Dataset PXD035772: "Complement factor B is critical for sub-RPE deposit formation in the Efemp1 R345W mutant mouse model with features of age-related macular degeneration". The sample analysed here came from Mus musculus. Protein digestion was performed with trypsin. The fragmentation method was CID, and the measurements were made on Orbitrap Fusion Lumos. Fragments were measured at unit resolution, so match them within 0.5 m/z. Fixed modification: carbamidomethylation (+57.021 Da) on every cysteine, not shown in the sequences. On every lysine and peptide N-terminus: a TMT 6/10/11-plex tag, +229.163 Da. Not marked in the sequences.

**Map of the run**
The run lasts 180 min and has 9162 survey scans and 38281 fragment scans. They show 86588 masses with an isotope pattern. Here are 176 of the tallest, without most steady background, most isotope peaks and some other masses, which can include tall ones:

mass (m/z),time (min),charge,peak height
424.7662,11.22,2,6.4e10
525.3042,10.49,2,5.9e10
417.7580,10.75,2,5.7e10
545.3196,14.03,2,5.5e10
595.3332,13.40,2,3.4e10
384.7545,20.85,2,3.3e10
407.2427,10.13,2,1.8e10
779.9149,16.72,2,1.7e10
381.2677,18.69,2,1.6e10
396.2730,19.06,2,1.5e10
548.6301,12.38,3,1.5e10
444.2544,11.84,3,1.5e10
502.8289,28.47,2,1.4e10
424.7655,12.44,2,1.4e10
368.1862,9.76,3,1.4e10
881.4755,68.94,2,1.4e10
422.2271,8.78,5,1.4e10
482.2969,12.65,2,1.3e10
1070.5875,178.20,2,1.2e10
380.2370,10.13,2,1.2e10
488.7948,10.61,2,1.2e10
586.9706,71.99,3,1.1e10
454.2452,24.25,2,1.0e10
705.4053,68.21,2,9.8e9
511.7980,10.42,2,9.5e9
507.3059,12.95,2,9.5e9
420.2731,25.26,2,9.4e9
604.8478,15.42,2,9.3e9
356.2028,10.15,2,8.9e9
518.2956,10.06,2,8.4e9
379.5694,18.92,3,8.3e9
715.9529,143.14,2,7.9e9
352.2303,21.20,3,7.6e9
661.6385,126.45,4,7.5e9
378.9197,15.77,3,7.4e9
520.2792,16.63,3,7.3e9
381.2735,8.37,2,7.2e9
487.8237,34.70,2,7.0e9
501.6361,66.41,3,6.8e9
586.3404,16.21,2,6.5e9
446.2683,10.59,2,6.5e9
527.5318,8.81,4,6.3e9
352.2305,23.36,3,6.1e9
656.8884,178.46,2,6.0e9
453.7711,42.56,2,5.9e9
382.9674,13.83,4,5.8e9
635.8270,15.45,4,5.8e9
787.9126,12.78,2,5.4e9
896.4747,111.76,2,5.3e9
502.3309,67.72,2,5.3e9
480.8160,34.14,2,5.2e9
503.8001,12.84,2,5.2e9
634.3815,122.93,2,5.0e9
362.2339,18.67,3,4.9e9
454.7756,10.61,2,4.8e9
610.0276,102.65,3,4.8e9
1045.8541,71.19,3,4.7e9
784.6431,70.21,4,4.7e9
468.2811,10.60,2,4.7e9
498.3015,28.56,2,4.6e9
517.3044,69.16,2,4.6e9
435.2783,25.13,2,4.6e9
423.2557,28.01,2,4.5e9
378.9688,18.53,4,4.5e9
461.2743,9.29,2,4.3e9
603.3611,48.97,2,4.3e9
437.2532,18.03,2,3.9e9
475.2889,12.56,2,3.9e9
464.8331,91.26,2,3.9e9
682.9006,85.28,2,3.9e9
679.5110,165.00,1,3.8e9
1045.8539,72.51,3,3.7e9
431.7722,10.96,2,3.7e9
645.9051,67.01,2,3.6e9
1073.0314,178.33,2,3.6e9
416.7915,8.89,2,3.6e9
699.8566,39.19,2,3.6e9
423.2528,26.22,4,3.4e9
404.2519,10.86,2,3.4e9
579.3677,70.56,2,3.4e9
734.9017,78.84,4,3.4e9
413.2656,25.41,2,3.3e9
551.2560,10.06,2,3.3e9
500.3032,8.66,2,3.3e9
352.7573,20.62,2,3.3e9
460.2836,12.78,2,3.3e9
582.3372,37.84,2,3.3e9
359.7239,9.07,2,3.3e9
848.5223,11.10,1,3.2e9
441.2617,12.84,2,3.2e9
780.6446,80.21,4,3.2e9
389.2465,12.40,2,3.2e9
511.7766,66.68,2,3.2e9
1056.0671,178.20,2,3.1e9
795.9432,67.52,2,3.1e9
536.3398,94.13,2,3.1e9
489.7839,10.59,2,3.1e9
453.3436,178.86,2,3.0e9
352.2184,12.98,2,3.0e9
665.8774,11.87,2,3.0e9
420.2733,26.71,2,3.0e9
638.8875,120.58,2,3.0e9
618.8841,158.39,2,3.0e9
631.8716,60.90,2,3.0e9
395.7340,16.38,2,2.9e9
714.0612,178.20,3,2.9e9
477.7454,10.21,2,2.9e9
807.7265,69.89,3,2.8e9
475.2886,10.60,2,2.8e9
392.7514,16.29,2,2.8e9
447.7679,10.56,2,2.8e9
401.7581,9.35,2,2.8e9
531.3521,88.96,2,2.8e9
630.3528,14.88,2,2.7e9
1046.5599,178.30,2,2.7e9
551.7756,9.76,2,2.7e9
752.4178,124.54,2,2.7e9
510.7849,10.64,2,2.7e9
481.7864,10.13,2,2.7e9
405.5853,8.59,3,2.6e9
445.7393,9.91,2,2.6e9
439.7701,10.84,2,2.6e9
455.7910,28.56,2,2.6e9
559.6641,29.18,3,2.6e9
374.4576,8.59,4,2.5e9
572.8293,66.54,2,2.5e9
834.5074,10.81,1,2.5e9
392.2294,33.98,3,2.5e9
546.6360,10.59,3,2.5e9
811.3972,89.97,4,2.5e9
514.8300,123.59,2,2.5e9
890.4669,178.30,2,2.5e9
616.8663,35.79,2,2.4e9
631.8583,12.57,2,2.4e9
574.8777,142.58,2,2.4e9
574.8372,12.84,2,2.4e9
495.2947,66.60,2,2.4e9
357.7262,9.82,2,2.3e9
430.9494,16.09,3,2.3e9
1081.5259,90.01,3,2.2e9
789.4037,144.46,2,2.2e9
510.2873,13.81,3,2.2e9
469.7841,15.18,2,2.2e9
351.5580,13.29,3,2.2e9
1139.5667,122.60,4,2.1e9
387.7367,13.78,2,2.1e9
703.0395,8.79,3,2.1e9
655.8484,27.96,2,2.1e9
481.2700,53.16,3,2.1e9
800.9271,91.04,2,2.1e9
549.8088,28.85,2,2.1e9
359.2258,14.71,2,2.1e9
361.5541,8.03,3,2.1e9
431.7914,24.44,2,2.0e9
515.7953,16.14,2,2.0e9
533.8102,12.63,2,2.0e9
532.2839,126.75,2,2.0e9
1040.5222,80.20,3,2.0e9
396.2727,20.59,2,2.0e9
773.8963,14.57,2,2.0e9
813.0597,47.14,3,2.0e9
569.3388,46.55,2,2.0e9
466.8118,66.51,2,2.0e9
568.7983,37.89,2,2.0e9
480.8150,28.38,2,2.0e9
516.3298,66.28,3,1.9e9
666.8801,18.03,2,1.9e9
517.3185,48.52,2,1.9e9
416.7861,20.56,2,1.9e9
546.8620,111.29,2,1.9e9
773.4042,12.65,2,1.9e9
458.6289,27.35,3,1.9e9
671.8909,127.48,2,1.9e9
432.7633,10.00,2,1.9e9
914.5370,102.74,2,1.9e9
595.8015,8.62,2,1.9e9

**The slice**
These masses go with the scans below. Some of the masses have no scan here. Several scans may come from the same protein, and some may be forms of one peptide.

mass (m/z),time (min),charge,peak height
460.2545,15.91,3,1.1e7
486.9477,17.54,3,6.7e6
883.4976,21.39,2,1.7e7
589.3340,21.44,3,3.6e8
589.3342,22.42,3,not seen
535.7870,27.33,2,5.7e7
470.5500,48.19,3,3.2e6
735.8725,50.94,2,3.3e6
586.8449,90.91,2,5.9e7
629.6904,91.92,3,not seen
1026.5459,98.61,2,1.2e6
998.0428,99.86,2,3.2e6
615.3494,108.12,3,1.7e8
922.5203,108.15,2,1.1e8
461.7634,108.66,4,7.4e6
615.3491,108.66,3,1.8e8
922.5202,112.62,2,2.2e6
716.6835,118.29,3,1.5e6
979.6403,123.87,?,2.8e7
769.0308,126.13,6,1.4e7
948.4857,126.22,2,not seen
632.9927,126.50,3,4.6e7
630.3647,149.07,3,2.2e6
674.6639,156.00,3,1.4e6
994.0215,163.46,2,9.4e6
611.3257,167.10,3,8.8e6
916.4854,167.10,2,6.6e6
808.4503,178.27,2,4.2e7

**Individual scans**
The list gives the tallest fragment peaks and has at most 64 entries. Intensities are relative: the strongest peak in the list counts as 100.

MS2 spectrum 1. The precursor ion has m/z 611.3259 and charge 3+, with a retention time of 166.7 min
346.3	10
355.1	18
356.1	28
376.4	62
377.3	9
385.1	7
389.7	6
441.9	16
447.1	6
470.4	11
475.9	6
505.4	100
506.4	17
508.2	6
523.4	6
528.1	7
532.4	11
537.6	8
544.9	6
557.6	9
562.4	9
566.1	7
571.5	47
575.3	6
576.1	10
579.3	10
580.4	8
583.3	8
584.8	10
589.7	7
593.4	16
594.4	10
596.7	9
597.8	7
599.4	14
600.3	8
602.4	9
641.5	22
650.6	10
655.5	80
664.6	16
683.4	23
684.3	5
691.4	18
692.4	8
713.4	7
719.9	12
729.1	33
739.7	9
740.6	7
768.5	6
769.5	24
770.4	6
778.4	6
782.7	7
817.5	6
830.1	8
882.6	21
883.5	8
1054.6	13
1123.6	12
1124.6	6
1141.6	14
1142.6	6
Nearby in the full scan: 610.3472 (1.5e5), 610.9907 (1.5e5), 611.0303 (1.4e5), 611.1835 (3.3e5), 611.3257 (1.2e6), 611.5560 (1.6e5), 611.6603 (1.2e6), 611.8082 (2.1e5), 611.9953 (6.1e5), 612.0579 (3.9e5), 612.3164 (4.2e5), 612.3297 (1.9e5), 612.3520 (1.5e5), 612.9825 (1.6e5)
Interpretation: TFYQIGDSWEK
Confidence in the match: firm, 99%
Labelled peaks:
- 346.3: y3++
- 376.4: y1
- 377.3: y1 isotope
- 389.7: y4++
- 441.9: b5++
- 470.4: b6++
- 475.9: y6++
- 505.4: y2
- 506.4: y2 isotope
- 523.4: y7-H2O++
- 532.4: y7++
- 562.4: b8-H2O++
- 571.5: b8++
- 641.5: b3
- 655.5: b9-H2O++
- 664.6: b9++
- 691.4: y3
- 692.4: y3 isotope
- 719.9: b10-H2O++
- 729.1: b10++
- 769.5: b4
- 770.4: b4 isotope
- 778.4: y4
- 882.6: b5
- 883.5: b5 isotope
- 1054.6: b7
- 1123.6: b8-H2O
- 1141.6: b8
- 1142.6: b8 isotope

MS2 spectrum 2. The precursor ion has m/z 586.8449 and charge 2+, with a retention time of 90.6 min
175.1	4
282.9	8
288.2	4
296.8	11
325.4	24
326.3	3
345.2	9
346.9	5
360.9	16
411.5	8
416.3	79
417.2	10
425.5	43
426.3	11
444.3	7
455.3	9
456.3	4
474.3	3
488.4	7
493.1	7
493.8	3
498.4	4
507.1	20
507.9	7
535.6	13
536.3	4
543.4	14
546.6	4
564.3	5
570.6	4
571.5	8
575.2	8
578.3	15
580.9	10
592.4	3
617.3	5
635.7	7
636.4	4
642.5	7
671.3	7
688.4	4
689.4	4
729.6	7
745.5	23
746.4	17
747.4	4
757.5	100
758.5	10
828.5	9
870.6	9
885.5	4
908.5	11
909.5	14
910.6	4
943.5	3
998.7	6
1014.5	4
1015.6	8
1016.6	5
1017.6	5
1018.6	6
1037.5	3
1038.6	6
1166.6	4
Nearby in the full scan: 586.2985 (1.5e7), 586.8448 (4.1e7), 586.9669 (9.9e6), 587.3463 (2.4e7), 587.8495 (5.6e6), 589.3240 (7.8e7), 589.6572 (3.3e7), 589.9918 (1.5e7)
Interpretation: DVVVDIQR
Confidence in the match: good, 85%
Labelled peaks:
- 175.1: y1
- 345.2: b1
- 416.3: y3 or a2
- 444.3: b2
- 543.4: b3
- 642.5: b4
- 757.5: b5
- 758.5: b5 isotope
- 828.5: y7
- 870.6: b6
- 998.7: b7

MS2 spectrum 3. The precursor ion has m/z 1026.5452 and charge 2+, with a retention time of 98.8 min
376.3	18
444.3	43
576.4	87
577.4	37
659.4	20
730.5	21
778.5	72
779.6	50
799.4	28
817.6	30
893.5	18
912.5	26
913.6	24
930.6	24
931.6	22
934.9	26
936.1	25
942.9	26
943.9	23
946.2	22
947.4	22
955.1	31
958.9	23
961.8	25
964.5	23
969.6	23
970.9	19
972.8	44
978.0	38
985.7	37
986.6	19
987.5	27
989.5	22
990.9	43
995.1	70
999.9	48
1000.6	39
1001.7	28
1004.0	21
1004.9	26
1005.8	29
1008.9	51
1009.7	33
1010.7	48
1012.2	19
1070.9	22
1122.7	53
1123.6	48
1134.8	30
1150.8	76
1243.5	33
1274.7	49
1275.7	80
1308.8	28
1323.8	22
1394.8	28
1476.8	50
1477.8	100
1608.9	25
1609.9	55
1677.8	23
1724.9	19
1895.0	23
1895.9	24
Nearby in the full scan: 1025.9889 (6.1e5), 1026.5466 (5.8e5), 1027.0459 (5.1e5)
Interpretation: VDSQASITQDSDSIK
Confidence in the match: firm, 99%
Labelled peaks:
- 376.3: y1
- 444.3: b2
- 576.4: y3
- 577.4: y3 isotope
- 659.4: b4
- 730.5: b5
- 778.5: y5
- 799.4: b6-H2O
- 817.6: b6
- 893.5: y6
- 912.5: b7-H2O
- 930.6: b7
- 1122.7: y8
- 1274.7: b10
- 1476.8: b12
- 1608.9: y13

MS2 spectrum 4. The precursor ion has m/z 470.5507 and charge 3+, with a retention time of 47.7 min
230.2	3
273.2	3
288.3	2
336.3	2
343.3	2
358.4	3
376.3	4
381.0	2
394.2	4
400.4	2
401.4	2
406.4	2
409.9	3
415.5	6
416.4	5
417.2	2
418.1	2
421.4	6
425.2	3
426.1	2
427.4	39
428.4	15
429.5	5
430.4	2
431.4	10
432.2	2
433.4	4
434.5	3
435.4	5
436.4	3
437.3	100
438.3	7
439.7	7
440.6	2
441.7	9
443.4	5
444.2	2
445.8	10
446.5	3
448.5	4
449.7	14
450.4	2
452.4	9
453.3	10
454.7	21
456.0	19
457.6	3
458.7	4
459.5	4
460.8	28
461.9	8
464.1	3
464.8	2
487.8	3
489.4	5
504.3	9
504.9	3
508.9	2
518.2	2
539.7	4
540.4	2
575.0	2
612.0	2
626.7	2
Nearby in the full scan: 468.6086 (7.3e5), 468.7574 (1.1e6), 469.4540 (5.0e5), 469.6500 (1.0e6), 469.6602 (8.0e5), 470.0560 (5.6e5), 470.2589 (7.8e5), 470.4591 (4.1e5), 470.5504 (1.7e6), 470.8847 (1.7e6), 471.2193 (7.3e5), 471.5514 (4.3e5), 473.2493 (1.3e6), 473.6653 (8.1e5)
Interpretation: unidentified

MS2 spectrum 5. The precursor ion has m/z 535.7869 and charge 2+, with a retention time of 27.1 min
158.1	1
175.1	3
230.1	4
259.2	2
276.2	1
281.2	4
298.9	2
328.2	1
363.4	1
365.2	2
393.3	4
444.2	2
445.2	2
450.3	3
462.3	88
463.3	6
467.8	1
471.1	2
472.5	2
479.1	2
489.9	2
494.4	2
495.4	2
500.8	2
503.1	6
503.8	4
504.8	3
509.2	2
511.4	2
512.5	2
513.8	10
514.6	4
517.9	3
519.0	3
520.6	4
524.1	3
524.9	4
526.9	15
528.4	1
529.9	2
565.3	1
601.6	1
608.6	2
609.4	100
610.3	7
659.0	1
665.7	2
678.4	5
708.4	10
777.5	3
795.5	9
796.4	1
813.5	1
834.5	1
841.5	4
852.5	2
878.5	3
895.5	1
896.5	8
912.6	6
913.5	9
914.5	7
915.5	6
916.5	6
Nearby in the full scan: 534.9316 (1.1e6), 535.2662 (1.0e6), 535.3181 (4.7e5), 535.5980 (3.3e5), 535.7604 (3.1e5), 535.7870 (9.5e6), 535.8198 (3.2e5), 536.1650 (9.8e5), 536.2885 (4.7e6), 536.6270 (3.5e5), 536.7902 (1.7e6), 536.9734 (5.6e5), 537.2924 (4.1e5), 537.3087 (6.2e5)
Interpretation: YTDVSTR
Confidence in the match: firm, 99%
Labelled peaks:
- 175.1: y1
- 259.2: y2-NH3
- 393.3: b1
- 445.2: y4-NH3
- 462.3: y4
- 463.3: y4 isotope
- 526.9: p-H2O++
- 609.4: b3
- 610.3: b3 isotope
- 678.4: y6
- 708.4: b4
- 777.5: b5-H2O
- 795.5: b5
- 796.4: b5 isotope
- 878.5: b6-H2O
- 896.5: b6

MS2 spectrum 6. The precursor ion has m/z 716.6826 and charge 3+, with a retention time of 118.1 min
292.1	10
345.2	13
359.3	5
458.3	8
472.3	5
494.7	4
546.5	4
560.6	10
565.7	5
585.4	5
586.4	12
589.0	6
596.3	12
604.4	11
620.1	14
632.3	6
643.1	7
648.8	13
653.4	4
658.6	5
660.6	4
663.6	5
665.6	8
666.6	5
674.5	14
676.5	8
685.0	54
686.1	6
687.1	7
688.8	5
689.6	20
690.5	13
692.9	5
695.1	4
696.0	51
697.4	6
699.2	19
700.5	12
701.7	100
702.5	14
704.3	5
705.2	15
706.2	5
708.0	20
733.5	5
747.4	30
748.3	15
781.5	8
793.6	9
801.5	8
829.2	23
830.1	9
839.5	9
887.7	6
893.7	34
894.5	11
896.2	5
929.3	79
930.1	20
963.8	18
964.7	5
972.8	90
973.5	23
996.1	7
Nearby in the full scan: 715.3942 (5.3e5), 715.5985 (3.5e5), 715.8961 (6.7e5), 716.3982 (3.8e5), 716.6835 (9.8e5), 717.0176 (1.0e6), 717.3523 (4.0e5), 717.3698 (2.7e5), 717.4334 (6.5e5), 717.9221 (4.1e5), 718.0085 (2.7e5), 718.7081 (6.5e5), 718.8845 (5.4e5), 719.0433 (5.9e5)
Interpretation: VQHAPPEMGPQPSAEASW
Confidence in the match: firm, 99%
Labelled peaks:
- 292.1: y2
- 345.2: y3-H2O
- 560.6: b8++
- 589.0: b9++
- 632.3: y6-H2O
- 701.7: b11++
- 747.4: y7
- 748.3: y7 isotope
- 793.6: b13++
- 829.2: b14++
- 893.7: b15++
- 929.3: b16++
- 972.8: b17++

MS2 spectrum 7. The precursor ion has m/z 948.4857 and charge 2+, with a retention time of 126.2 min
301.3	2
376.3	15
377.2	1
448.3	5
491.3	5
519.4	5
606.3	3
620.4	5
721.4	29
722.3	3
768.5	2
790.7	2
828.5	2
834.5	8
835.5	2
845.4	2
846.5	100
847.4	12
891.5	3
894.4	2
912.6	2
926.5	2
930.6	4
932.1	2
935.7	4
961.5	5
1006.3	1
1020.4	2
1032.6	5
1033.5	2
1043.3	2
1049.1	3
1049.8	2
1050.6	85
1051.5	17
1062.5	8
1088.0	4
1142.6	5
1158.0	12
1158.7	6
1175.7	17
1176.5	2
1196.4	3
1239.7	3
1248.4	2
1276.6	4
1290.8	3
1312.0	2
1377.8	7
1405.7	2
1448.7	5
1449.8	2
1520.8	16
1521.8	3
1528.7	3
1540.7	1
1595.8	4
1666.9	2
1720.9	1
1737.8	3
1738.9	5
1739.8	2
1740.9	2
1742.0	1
Interpretation: AFASDITDPEEDK
Confidence in the match: firm, 99%
Labelled peaks:
- 301.3: b1
- 376.3: y1
- 377.2: y1 isotope
- 448.3: b2
- 519.4: b3
- 606.3: b4
- 620.4: y3
- 721.4: b5
- 722.3: b5 isotope
- 828.5: y5-H2O
- 834.5: b6
- 835.5: b6 isotope
- 846.5: y5
- 847.4: y5 isotope
- 935.7: b7
- 961.5: y6
- 1032.6: b8-H2O
- 1033.5: b8-H2O isotope
- 1050.6: b8
- 1051.5: b8 isotope
- 1062.5: y7
- 1158.7: y8-NH3
- 1175.7: y8
- 1176.5: y8 isotope
- 1276.6: b10
- 1290.8: y9
- 1405.7: b11
- 1448.7: y11
- 1449.8: y11 isotope
- 1520.8: b12
- 1521.8: b12 isotope
- 1595.8: y12

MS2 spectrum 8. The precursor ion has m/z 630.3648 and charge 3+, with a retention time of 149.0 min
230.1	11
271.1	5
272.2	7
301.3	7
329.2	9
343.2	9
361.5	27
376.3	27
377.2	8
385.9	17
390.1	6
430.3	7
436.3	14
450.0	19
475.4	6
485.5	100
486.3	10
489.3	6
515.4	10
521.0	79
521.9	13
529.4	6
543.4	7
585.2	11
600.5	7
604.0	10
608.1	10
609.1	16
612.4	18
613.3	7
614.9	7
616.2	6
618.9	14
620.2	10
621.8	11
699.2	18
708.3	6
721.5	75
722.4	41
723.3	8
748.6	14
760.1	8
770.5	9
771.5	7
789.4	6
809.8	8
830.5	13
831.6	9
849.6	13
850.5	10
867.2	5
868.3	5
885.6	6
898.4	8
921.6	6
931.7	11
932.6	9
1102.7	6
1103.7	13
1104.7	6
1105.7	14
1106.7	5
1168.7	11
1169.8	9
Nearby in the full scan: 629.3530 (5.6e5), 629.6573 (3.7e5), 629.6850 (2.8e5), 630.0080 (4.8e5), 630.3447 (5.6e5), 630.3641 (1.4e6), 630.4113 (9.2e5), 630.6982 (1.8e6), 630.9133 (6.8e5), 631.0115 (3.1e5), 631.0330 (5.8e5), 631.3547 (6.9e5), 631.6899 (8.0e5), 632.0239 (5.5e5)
Interpretation: LADVAAQAAQPPALAPR
Confidence in the match: firm, 99%
Labelled peaks:
- 272.2: y2
- 343.2: y3 or b1
- 361.5: y7++
- 385.9: b6++
- 450.0: b7++
- 485.5: b8++
- 521.0: b9++
- 529.4: b3
- 585.2: b10++
- 600.5: a4
- 721.5: y7
- 722.4: y7 isotope
- 770.5: b6
- 809.8: b15++
- 849.6: y8
- 898.4: b7
- 1102.7: y11-NH3
- 1168.7: b10
- 1169.8: b10 isotope

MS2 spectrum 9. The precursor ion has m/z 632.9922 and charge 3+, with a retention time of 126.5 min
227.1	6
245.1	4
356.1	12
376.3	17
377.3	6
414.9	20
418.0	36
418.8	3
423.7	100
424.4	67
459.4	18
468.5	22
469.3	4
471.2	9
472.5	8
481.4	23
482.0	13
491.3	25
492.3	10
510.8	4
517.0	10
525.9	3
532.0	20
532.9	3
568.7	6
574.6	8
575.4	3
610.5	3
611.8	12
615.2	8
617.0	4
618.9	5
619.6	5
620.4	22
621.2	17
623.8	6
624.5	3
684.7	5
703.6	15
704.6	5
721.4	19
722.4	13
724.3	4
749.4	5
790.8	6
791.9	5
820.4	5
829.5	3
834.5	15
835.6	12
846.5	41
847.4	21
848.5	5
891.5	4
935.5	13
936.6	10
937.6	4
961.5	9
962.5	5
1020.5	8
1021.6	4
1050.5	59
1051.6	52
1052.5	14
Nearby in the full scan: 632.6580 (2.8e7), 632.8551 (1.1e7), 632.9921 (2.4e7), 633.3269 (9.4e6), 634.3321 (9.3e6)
Interpretation: AFASDITDPEEDK via the M+1 peak
Confidence in the match: firm, 99%
Labelled peaks:
- 376.3: y1
- 377.3: y1 isotope
- 418.0: b6++
- 423.7: y5++
- 459.4: b7-H2O++
- 468.5: b7++
- 481.4: y6++
- 491.3: y2
- 492.3: y2 isotope
- 517.0: b8-H2O++
- 525.9: b8++
- 532.0: y7++
- 620.4: y3
- 703.6: b11++
- 721.4: b5
- 749.4: y4
- 829.5: y5-NH3
- 834.5: b6
- 846.5: y5
- 847.4: y5 isotope
- 935.5: b7
- 961.5: y6
- 962.5: y6 isotope
- 1050.5: b8

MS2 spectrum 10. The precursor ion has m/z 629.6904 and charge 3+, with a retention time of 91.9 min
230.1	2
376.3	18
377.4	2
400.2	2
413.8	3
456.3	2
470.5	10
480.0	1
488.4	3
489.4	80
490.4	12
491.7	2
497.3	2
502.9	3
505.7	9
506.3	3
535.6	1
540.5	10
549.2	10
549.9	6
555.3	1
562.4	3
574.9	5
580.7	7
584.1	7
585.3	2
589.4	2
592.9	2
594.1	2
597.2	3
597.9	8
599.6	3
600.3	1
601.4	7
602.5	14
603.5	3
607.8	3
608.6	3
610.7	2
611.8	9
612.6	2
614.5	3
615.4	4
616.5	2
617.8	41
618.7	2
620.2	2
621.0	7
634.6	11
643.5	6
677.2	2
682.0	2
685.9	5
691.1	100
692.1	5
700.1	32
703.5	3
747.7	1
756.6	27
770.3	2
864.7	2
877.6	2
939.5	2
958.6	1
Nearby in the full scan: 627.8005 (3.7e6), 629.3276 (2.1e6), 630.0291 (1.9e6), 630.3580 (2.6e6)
Interpretation: HEDTNLASSTIIK
Confidence in the match: firm, 99%
Labelled peaks:
- 376.3: y1
- 377.4: y1 isotope
- 413.8: b5++
- 470.5: b6++
- 489.4: y2
- 490.4: y2 isotope
- 505.7: b7++
- 540.5: b8-H2O++
- 549.2: b8++
- 592.9: b9++
- 602.5: y3
- 603.5: y3 isotope
- 634.6: b10-H2O++
- 643.5: b10++
- 691.1: b11-H2O++
- 700.1: b11++
- 703.5: y4
- 756.6: b12++

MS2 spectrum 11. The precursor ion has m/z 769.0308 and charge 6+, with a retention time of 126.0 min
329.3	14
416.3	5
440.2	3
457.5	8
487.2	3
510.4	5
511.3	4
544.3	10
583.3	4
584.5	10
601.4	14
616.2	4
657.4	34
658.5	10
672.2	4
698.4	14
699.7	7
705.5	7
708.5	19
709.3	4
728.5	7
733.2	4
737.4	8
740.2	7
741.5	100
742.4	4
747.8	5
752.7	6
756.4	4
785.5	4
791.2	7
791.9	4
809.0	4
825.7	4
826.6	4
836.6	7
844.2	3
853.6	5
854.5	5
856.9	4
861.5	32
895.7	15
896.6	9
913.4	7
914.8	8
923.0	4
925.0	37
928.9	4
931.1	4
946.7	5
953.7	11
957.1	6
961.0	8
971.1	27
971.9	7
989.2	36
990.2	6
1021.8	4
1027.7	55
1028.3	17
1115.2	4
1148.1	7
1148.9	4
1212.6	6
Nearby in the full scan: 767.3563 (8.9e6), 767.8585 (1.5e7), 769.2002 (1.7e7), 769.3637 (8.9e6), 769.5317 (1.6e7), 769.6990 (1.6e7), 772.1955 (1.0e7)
Interpretation: no peptide assigned

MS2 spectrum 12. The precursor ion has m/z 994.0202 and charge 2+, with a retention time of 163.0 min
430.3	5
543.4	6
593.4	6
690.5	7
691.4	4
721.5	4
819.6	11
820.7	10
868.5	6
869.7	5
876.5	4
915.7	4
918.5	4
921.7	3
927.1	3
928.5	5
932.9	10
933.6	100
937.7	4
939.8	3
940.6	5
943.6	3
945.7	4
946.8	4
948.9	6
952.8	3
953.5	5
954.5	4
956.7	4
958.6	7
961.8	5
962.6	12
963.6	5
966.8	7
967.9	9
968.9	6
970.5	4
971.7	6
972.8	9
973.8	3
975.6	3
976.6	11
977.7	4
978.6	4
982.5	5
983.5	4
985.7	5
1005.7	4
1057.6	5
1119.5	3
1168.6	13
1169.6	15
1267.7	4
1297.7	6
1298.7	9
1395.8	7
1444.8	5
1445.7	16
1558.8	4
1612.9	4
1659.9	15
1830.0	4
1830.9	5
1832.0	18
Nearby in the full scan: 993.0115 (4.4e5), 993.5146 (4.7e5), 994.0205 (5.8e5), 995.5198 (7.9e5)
Interpretation: VTLFEGENFQGCK
Confidence in the match: firm, 99%
Labelled peaks:
- 430.3: b2
- 543.4: b3
- 593.4: y3
- 690.5: b4
- 691.4: b4 isotope
- 721.5: y4
- 819.6: b5
- 868.5: y5
- 876.5: b6
- 982.5: y6
- 983.5: y6 isotope
- 1005.7: b7
- 1119.5: b8
- 1168.6: y8
- 1297.7: y9
- 1444.8: y10

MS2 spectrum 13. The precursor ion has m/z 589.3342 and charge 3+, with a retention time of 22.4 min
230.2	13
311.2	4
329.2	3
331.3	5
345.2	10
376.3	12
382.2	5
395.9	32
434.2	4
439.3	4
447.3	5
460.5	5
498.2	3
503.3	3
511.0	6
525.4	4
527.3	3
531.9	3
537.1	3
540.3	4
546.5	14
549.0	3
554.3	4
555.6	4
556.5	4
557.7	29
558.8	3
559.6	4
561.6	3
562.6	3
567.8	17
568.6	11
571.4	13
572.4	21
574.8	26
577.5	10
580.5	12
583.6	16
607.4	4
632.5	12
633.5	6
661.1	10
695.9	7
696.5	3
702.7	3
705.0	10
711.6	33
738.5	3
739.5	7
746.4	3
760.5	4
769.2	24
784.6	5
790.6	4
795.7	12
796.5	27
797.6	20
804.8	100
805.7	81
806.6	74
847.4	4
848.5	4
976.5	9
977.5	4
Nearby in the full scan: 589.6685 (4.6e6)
Interpretation: DTGENTEGKK
Confidence in the match: firm, 99%
Labelled peaks:
- 345.2: b1
- 376.3: y1
- 395.9: y3++
- 503.3: b3
- 511.0: y5++
- 567.8: y6++
- 583.6: p-H2O+++
- 632.5: y7++ or b4
- 661.1: y8++
- 695.9: b9++
- 711.6: y9++
- 746.4: b5
- 790.6: y3
- 847.4: b6
- 976.5: b7
- 977.5: b7 isotope

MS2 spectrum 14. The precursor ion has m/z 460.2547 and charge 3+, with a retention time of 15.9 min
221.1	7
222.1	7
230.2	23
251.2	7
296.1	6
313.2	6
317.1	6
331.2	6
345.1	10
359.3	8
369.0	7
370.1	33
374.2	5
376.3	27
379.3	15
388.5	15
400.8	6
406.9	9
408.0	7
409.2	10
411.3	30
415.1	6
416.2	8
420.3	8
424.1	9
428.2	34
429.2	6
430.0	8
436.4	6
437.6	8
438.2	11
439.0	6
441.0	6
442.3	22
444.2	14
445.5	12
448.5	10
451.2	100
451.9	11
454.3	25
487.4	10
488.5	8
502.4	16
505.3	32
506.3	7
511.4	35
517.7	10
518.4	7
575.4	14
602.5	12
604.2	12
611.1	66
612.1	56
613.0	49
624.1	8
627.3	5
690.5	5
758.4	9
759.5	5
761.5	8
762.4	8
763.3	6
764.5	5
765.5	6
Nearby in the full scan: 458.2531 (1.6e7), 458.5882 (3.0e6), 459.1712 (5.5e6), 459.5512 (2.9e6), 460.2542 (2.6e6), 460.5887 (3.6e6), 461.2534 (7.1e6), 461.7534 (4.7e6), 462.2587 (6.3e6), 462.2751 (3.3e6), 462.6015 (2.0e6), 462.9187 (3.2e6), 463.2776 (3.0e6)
Interpretation: DRCNVEK
Confidence in the match: firm, 99%
Labelled peaks:
- 345.1: b1
- 376.3: y1
- 379.3: b4-H2O++
- 388.5: b4++
- 454.3: p-H2O+++
- 487.4: y2-H2O
- 502.4: b6++
- 505.3: y2
- 506.3: y2 isotope
- 517.7: y6++

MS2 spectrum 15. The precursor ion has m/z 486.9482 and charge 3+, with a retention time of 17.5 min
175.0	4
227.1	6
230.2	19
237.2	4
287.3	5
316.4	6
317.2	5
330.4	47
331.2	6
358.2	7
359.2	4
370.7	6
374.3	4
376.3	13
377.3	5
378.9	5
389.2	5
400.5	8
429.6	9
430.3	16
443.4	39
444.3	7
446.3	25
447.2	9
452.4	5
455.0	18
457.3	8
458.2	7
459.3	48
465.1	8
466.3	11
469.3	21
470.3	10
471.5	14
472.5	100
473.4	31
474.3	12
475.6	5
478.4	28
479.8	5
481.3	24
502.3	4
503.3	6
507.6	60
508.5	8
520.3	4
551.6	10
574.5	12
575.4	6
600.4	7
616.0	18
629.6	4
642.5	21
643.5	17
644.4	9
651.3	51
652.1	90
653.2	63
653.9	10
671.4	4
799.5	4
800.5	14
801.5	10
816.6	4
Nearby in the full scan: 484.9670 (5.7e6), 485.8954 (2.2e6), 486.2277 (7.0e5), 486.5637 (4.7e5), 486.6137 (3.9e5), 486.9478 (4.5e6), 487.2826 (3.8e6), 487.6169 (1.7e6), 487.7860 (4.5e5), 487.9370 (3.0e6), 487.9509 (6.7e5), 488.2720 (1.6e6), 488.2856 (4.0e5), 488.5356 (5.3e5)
Interpretation: SEGRPETPK
Confidence in the match: firm, 99%
Labelled peaks:
- 237.2: y2++
- 330.4: b4++
- 376.3: y1
- 377.3: y1 isotope
- 378.9: b5++
- 443.4: b6++
- 446.3: b2
- 447.2: b2 isotope
- 473.4: y2
- 474.3: y2 isotope
- 481.3: p-H2O+++
- 503.3: b3
- 507.6: y7++
- 574.5: y3
- 575.4: y3 isotope
- 800.5: y5

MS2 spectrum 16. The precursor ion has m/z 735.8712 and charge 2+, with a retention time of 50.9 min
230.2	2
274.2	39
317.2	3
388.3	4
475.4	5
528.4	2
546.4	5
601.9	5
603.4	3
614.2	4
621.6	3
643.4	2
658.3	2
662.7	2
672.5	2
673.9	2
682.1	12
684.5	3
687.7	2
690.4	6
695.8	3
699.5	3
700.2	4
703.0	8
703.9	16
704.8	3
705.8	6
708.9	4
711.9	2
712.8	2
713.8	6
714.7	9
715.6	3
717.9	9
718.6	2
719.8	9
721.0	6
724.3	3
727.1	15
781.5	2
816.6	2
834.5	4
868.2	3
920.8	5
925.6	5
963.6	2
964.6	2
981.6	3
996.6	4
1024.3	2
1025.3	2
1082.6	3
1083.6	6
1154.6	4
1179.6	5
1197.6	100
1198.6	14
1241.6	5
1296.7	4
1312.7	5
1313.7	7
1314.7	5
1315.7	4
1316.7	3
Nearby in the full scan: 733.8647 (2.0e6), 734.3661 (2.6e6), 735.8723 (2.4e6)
Interpretation: SASAGSGSFTDVR
Confidence in the match: firm, 99%
Labelled peaks:
- 274.2: y2
- 317.2: b1
- 388.3: b2
- 475.4: b3
- 528.4: b4-H2O
- 546.4: b4
- 603.4: b5
- 690.4: b6
- 727.1: p-H2O++
- 781.5: y7
- 834.5: b8
- 925.6: y9
- 963.6: b9-H2O
- 981.6: b9
- 996.6: y10
- 1082.6: b10
- 1083.6: y11
- 1154.6: y12
- 1179.6: b11-H2O
- 1197.6: b11
- 1198.6: b11 isotope
- 1296.7: b12

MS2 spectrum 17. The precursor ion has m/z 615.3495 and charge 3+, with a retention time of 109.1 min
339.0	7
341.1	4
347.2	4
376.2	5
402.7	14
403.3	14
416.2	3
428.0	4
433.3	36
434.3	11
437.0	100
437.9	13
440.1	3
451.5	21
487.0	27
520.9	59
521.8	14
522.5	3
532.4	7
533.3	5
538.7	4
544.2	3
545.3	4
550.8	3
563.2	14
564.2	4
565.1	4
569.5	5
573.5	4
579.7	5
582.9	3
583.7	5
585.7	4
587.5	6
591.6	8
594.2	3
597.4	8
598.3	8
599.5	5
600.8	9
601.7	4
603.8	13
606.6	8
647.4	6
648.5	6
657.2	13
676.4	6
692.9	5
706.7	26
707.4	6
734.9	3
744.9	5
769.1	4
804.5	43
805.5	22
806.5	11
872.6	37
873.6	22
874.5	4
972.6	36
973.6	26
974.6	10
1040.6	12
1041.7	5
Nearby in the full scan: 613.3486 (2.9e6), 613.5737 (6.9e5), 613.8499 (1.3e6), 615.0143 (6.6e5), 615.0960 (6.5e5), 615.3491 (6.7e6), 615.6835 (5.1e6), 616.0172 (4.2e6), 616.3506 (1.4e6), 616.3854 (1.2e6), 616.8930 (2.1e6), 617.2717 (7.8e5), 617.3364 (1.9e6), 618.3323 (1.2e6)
Interpretation: SVM[+15.9949]LQPAPQDVGK
Confidence in the match: firm, 99%
Labelled peaks:
- 376.2: y1
- 433.3: y2
- 434.3: y2 isotope
- 437.0: y6++
- 451.5: b6++
- 487.0: b7++
- 520.9: y8++
- 532.4: y3
- 563.2: b3
- 564.2: b3 isotope
- 647.4: y4
- 657.2: b10++
- 676.4: b4
- 706.7: b11++
- 734.9: b12++
- 804.5: b5
- 805.5: b5 isotope
- 872.6: y6
- 873.6: y6 isotope
- 972.6: b7
- 973.6: b7 isotope
- 1040.6: y8
- 1041.7: y8 isotope

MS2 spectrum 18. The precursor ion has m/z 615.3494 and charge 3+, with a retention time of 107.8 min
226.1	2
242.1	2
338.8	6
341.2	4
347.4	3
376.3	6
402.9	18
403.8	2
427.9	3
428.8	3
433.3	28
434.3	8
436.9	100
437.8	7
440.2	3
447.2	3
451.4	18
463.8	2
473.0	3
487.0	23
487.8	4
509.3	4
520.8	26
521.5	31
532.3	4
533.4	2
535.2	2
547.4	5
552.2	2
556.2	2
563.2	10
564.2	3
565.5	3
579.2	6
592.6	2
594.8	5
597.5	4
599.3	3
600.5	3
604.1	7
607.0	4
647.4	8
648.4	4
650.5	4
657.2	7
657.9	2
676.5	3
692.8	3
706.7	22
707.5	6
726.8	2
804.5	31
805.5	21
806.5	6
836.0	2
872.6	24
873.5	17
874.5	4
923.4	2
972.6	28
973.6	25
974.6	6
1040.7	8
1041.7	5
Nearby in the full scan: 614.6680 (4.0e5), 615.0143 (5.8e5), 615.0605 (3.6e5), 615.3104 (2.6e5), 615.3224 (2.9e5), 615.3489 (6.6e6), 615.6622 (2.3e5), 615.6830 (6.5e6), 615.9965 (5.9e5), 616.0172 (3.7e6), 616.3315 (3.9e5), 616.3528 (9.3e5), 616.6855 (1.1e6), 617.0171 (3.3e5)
The same precursor as scan 17. The peaks in common include that scan's y1, y2, y3, y4, y6, y6++, y8 and y8++.
Interpretation: SVM[+15.9949]LQPAPQDVGK
Confidence in the match: firm, 99%
Labelled peaks:
- 376.3: y1
- 402.9: b5++
- 433.3: y2
- 434.3: y2 isotope
- 436.9: y6++
- 451.4: b6++
- 487.0: b7++
- 520.8: y8++
- 532.3: y3
- 563.2: b3
- 564.2: b3 isotope
- 599.3: b9++
- 647.4: y4
- 648.4: y4 isotope
- 676.5: b4
- 706.7: b11++
- 804.5: b5
- 805.5: b5 isotope
- 872.6: y6
- 873.5: y6 isotope
- 972.6: b7
- 1040.7: y8
- 1041.7: y8 isotope

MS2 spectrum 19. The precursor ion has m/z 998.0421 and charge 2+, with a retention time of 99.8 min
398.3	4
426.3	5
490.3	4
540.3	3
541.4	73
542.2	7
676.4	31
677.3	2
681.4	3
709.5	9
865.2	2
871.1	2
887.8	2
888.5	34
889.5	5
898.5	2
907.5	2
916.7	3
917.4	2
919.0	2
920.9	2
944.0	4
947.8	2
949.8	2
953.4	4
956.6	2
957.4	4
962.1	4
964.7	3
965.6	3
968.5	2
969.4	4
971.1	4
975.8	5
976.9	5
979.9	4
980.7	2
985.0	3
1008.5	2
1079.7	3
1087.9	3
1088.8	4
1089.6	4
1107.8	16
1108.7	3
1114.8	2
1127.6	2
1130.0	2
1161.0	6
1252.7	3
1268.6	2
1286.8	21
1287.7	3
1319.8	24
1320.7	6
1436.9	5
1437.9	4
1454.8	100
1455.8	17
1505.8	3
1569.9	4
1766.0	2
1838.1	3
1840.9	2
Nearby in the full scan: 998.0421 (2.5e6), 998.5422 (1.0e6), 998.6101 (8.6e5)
Interpretation: PVDPAPTTVPDGENK
Confidence in the match: firm, 99%
Labelled peaks:
- 398.3: a2
- 426.3: b2
- 490.3: y2
- 541.4: b3
- 542.2: b3 isotope
- 676.4: y4
- 677.3: y4 isotope
- 681.4: a5
- 709.5: b5
- 888.5: y6
- 907.5: b7
- 1008.5: b8
- 1079.7: a9
- 1088.8: y8
- 1107.8: b9
- 1108.7: b9 isotope
- 1268.6: y10-H2O
- 1286.8: y10
- 1287.7: y10 isotope
- 1319.8: b11
- 1320.7: b11 isotope
- 1436.9: y12-H2O
- 1454.8: y12
- 1455.8: y12 isotope
- 1505.8: b13
- 1569.9: y13

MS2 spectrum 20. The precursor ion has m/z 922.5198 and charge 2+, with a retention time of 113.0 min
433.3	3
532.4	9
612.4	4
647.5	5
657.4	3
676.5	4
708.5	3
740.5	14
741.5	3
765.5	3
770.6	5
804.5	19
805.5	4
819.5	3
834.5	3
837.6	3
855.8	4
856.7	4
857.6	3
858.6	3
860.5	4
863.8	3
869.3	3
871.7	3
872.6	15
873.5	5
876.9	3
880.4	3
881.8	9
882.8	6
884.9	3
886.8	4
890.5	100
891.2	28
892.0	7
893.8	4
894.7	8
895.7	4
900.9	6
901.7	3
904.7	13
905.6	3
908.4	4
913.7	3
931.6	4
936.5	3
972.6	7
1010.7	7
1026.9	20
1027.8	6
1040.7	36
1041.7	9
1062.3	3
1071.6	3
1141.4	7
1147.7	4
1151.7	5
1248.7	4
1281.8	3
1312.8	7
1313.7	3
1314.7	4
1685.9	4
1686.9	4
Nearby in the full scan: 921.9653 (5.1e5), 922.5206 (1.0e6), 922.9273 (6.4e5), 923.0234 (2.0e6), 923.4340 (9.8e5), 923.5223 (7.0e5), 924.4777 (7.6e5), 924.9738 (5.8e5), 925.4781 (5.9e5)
Same neutral mass as scan 18, at another charge, but 5 min later. Shared peaks include scan 18's b4, b5, b7, y2, y3, y4, y6 and y8.
Interpretation: SVM[+15.9949]LQPAPQDVGK
Confidence in the match: firm, 99%
Labelled peaks:
- 433.3: y2
- 532.4: y3
- 647.5: y4
- 676.5: b4
- 804.5: b5
- 805.5: b5 isotope
- 872.6: y6
- 873.5: y6 isotope
- 913.7: p-H2O++
- 972.6: b7
- 1040.7: y8
- 1041.7: y8 isotope
- 1151.7: y9-NH3
- 1281.8: y10
- 1312.8: b10
- 1313.7: b10 isotope

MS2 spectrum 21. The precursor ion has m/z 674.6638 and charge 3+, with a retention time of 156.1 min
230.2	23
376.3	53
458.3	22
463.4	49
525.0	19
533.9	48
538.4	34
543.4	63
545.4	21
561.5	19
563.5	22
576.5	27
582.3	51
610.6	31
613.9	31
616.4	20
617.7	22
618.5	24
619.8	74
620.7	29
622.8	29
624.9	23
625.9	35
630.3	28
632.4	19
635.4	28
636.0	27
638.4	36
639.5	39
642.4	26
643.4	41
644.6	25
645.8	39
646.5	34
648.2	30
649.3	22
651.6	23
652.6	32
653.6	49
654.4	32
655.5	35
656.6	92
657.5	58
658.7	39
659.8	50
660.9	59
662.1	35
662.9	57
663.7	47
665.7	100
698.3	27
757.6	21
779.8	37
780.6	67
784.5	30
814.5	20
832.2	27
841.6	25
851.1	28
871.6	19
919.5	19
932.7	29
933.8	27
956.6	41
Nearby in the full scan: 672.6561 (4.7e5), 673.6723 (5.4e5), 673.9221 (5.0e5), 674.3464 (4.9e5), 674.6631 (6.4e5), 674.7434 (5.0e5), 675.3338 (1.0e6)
Interpretation: LAELQGDFDEHTDRF
Confidence in the match: firm, 98%
Labelled peaks:
- 533.9: y8++
- 538.4: y4
- 543.4: b3
- 619.8: y10++ or b14+++
- 656.6: b4
- 784.5: b5
- 841.6: b6
- 851.1: b13++
- 919.5: y7
- 956.6: b7

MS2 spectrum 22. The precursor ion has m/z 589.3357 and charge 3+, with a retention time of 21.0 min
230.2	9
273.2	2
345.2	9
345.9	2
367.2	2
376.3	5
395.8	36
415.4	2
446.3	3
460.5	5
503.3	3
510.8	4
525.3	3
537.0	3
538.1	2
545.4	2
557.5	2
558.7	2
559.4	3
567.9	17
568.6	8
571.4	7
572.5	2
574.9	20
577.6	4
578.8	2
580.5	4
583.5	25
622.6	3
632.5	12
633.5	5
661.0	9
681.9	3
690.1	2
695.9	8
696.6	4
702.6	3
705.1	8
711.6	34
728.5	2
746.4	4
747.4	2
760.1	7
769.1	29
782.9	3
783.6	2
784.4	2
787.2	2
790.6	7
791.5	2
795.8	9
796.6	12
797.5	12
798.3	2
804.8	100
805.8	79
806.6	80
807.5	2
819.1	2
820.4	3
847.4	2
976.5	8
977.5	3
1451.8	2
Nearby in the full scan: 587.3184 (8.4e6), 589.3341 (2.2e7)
The same precursor as scan 13. Shared peaks include that scan's b9++, y1, y3, y3++, y5++, y6++, y8++ and y9++.
Interpretation: DTGENTEGKK
Confidence in the match: firm, 99%
Labelled peaks:
- 345.2: b1
- 376.3: y1
- 395.8: y3++
- 446.3: b2
- 460.5: y4++
- 503.3: b3
- 510.8: y5++
- 567.9: y6++
- 583.5: p-H2O+++
- 632.5: y7++ or b4
- 661.0: y8++
- 695.9: b9++
- 702.6: y9-H2O++
- 711.6: y9++
- 746.4: b5
- 747.4: b5 isotope
- 790.6: y3
- 791.5: y3 isotope
- 847.4: b6
- 976.5: b7
- 977.5: b7 isotope

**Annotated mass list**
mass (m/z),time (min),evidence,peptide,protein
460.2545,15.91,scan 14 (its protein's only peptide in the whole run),DRCNVEK,Smarca2 (rests on one peptide)
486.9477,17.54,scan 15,SEGRPETPK,Nipbl
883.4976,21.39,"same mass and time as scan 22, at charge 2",DTGENTEGKK,Sag
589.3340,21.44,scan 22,DTGENTEGKK,Sag
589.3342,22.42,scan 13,DTGENTEGKK,Sag
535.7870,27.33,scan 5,YTDVSTR,Tmx2
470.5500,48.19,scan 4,unknown,-
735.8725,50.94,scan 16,SASAGSGSFTDVR,Fn1
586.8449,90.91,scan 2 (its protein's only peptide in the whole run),DVVVDIQR,Nudc (rests on one peptide)
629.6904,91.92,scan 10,HEDTNLASSTIIK,Sag
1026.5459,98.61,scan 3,VDSQASITQDSDSIK,Nipbl
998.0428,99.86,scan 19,PVDPAPTTVPDGENK,Tmx2
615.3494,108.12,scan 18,SVM[+15.9949]LQPAPQDVGK,Sag
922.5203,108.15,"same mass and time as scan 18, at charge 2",SVM[+15.9949]LQPAPQDVGK,Sag
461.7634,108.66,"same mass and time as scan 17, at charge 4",SVM[+15.9949]LQPAPQDVGK,Sag
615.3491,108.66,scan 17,SVM[+15.9949]LQPAPQDVGK,Sag
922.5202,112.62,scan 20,SVM[+15.9949]LQPAPQDVGK,Sag
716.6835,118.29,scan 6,VQHAPPEMGPQPSAEASW,Sag
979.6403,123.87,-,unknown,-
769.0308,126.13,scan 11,unknown,-
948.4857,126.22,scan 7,AFASDITDPEEDK,Sag
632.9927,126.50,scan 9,AFASDITDPEEDK via the M+1 peak,Sag
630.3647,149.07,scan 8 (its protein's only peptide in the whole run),LADVAAQAAQPPALAPR,Eef1d (or a close relative) (rests on one peptide)
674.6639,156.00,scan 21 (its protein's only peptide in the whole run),LAELQGDFDEHTDRF,Ikbip (rests on one peptide)
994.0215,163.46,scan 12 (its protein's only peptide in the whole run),VTLFEGENFQGCK,Cryba2 (rests on one peptide)
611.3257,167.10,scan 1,TFYQIGDSWEK,Fn1
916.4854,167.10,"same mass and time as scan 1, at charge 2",TFYQIGDSWEK,Fn1
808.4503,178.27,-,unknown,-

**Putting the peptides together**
- Scans 1 and 16: 2 peptides of Fibronectin (Fn1, P11276). These scans cover residues 278-290 and 568-578 of its 2477 residues.
- Scans 3 and 15: 2 peptides of Nipped-B-like protein (Nipbl, Q6KCD5). These scans cover residues 551-565 and 718-726 of its 2798 residues.
- Scans 5 and 19: 2 peptides of Thioredoxin-related transmembrane protein 2 (Tmx2, Q9D710). These scans cover residues 199-205 and 278-292 of its 295 residues.
- Scans 6, 7, 9, 10, 13, 17, 18, 20 and 22: 5 peptides of S-arrestin (Sag, P20443). These scans cover residues 130-142, 152-164, 178-195, 302-314 and 386-395 of its 403 residues.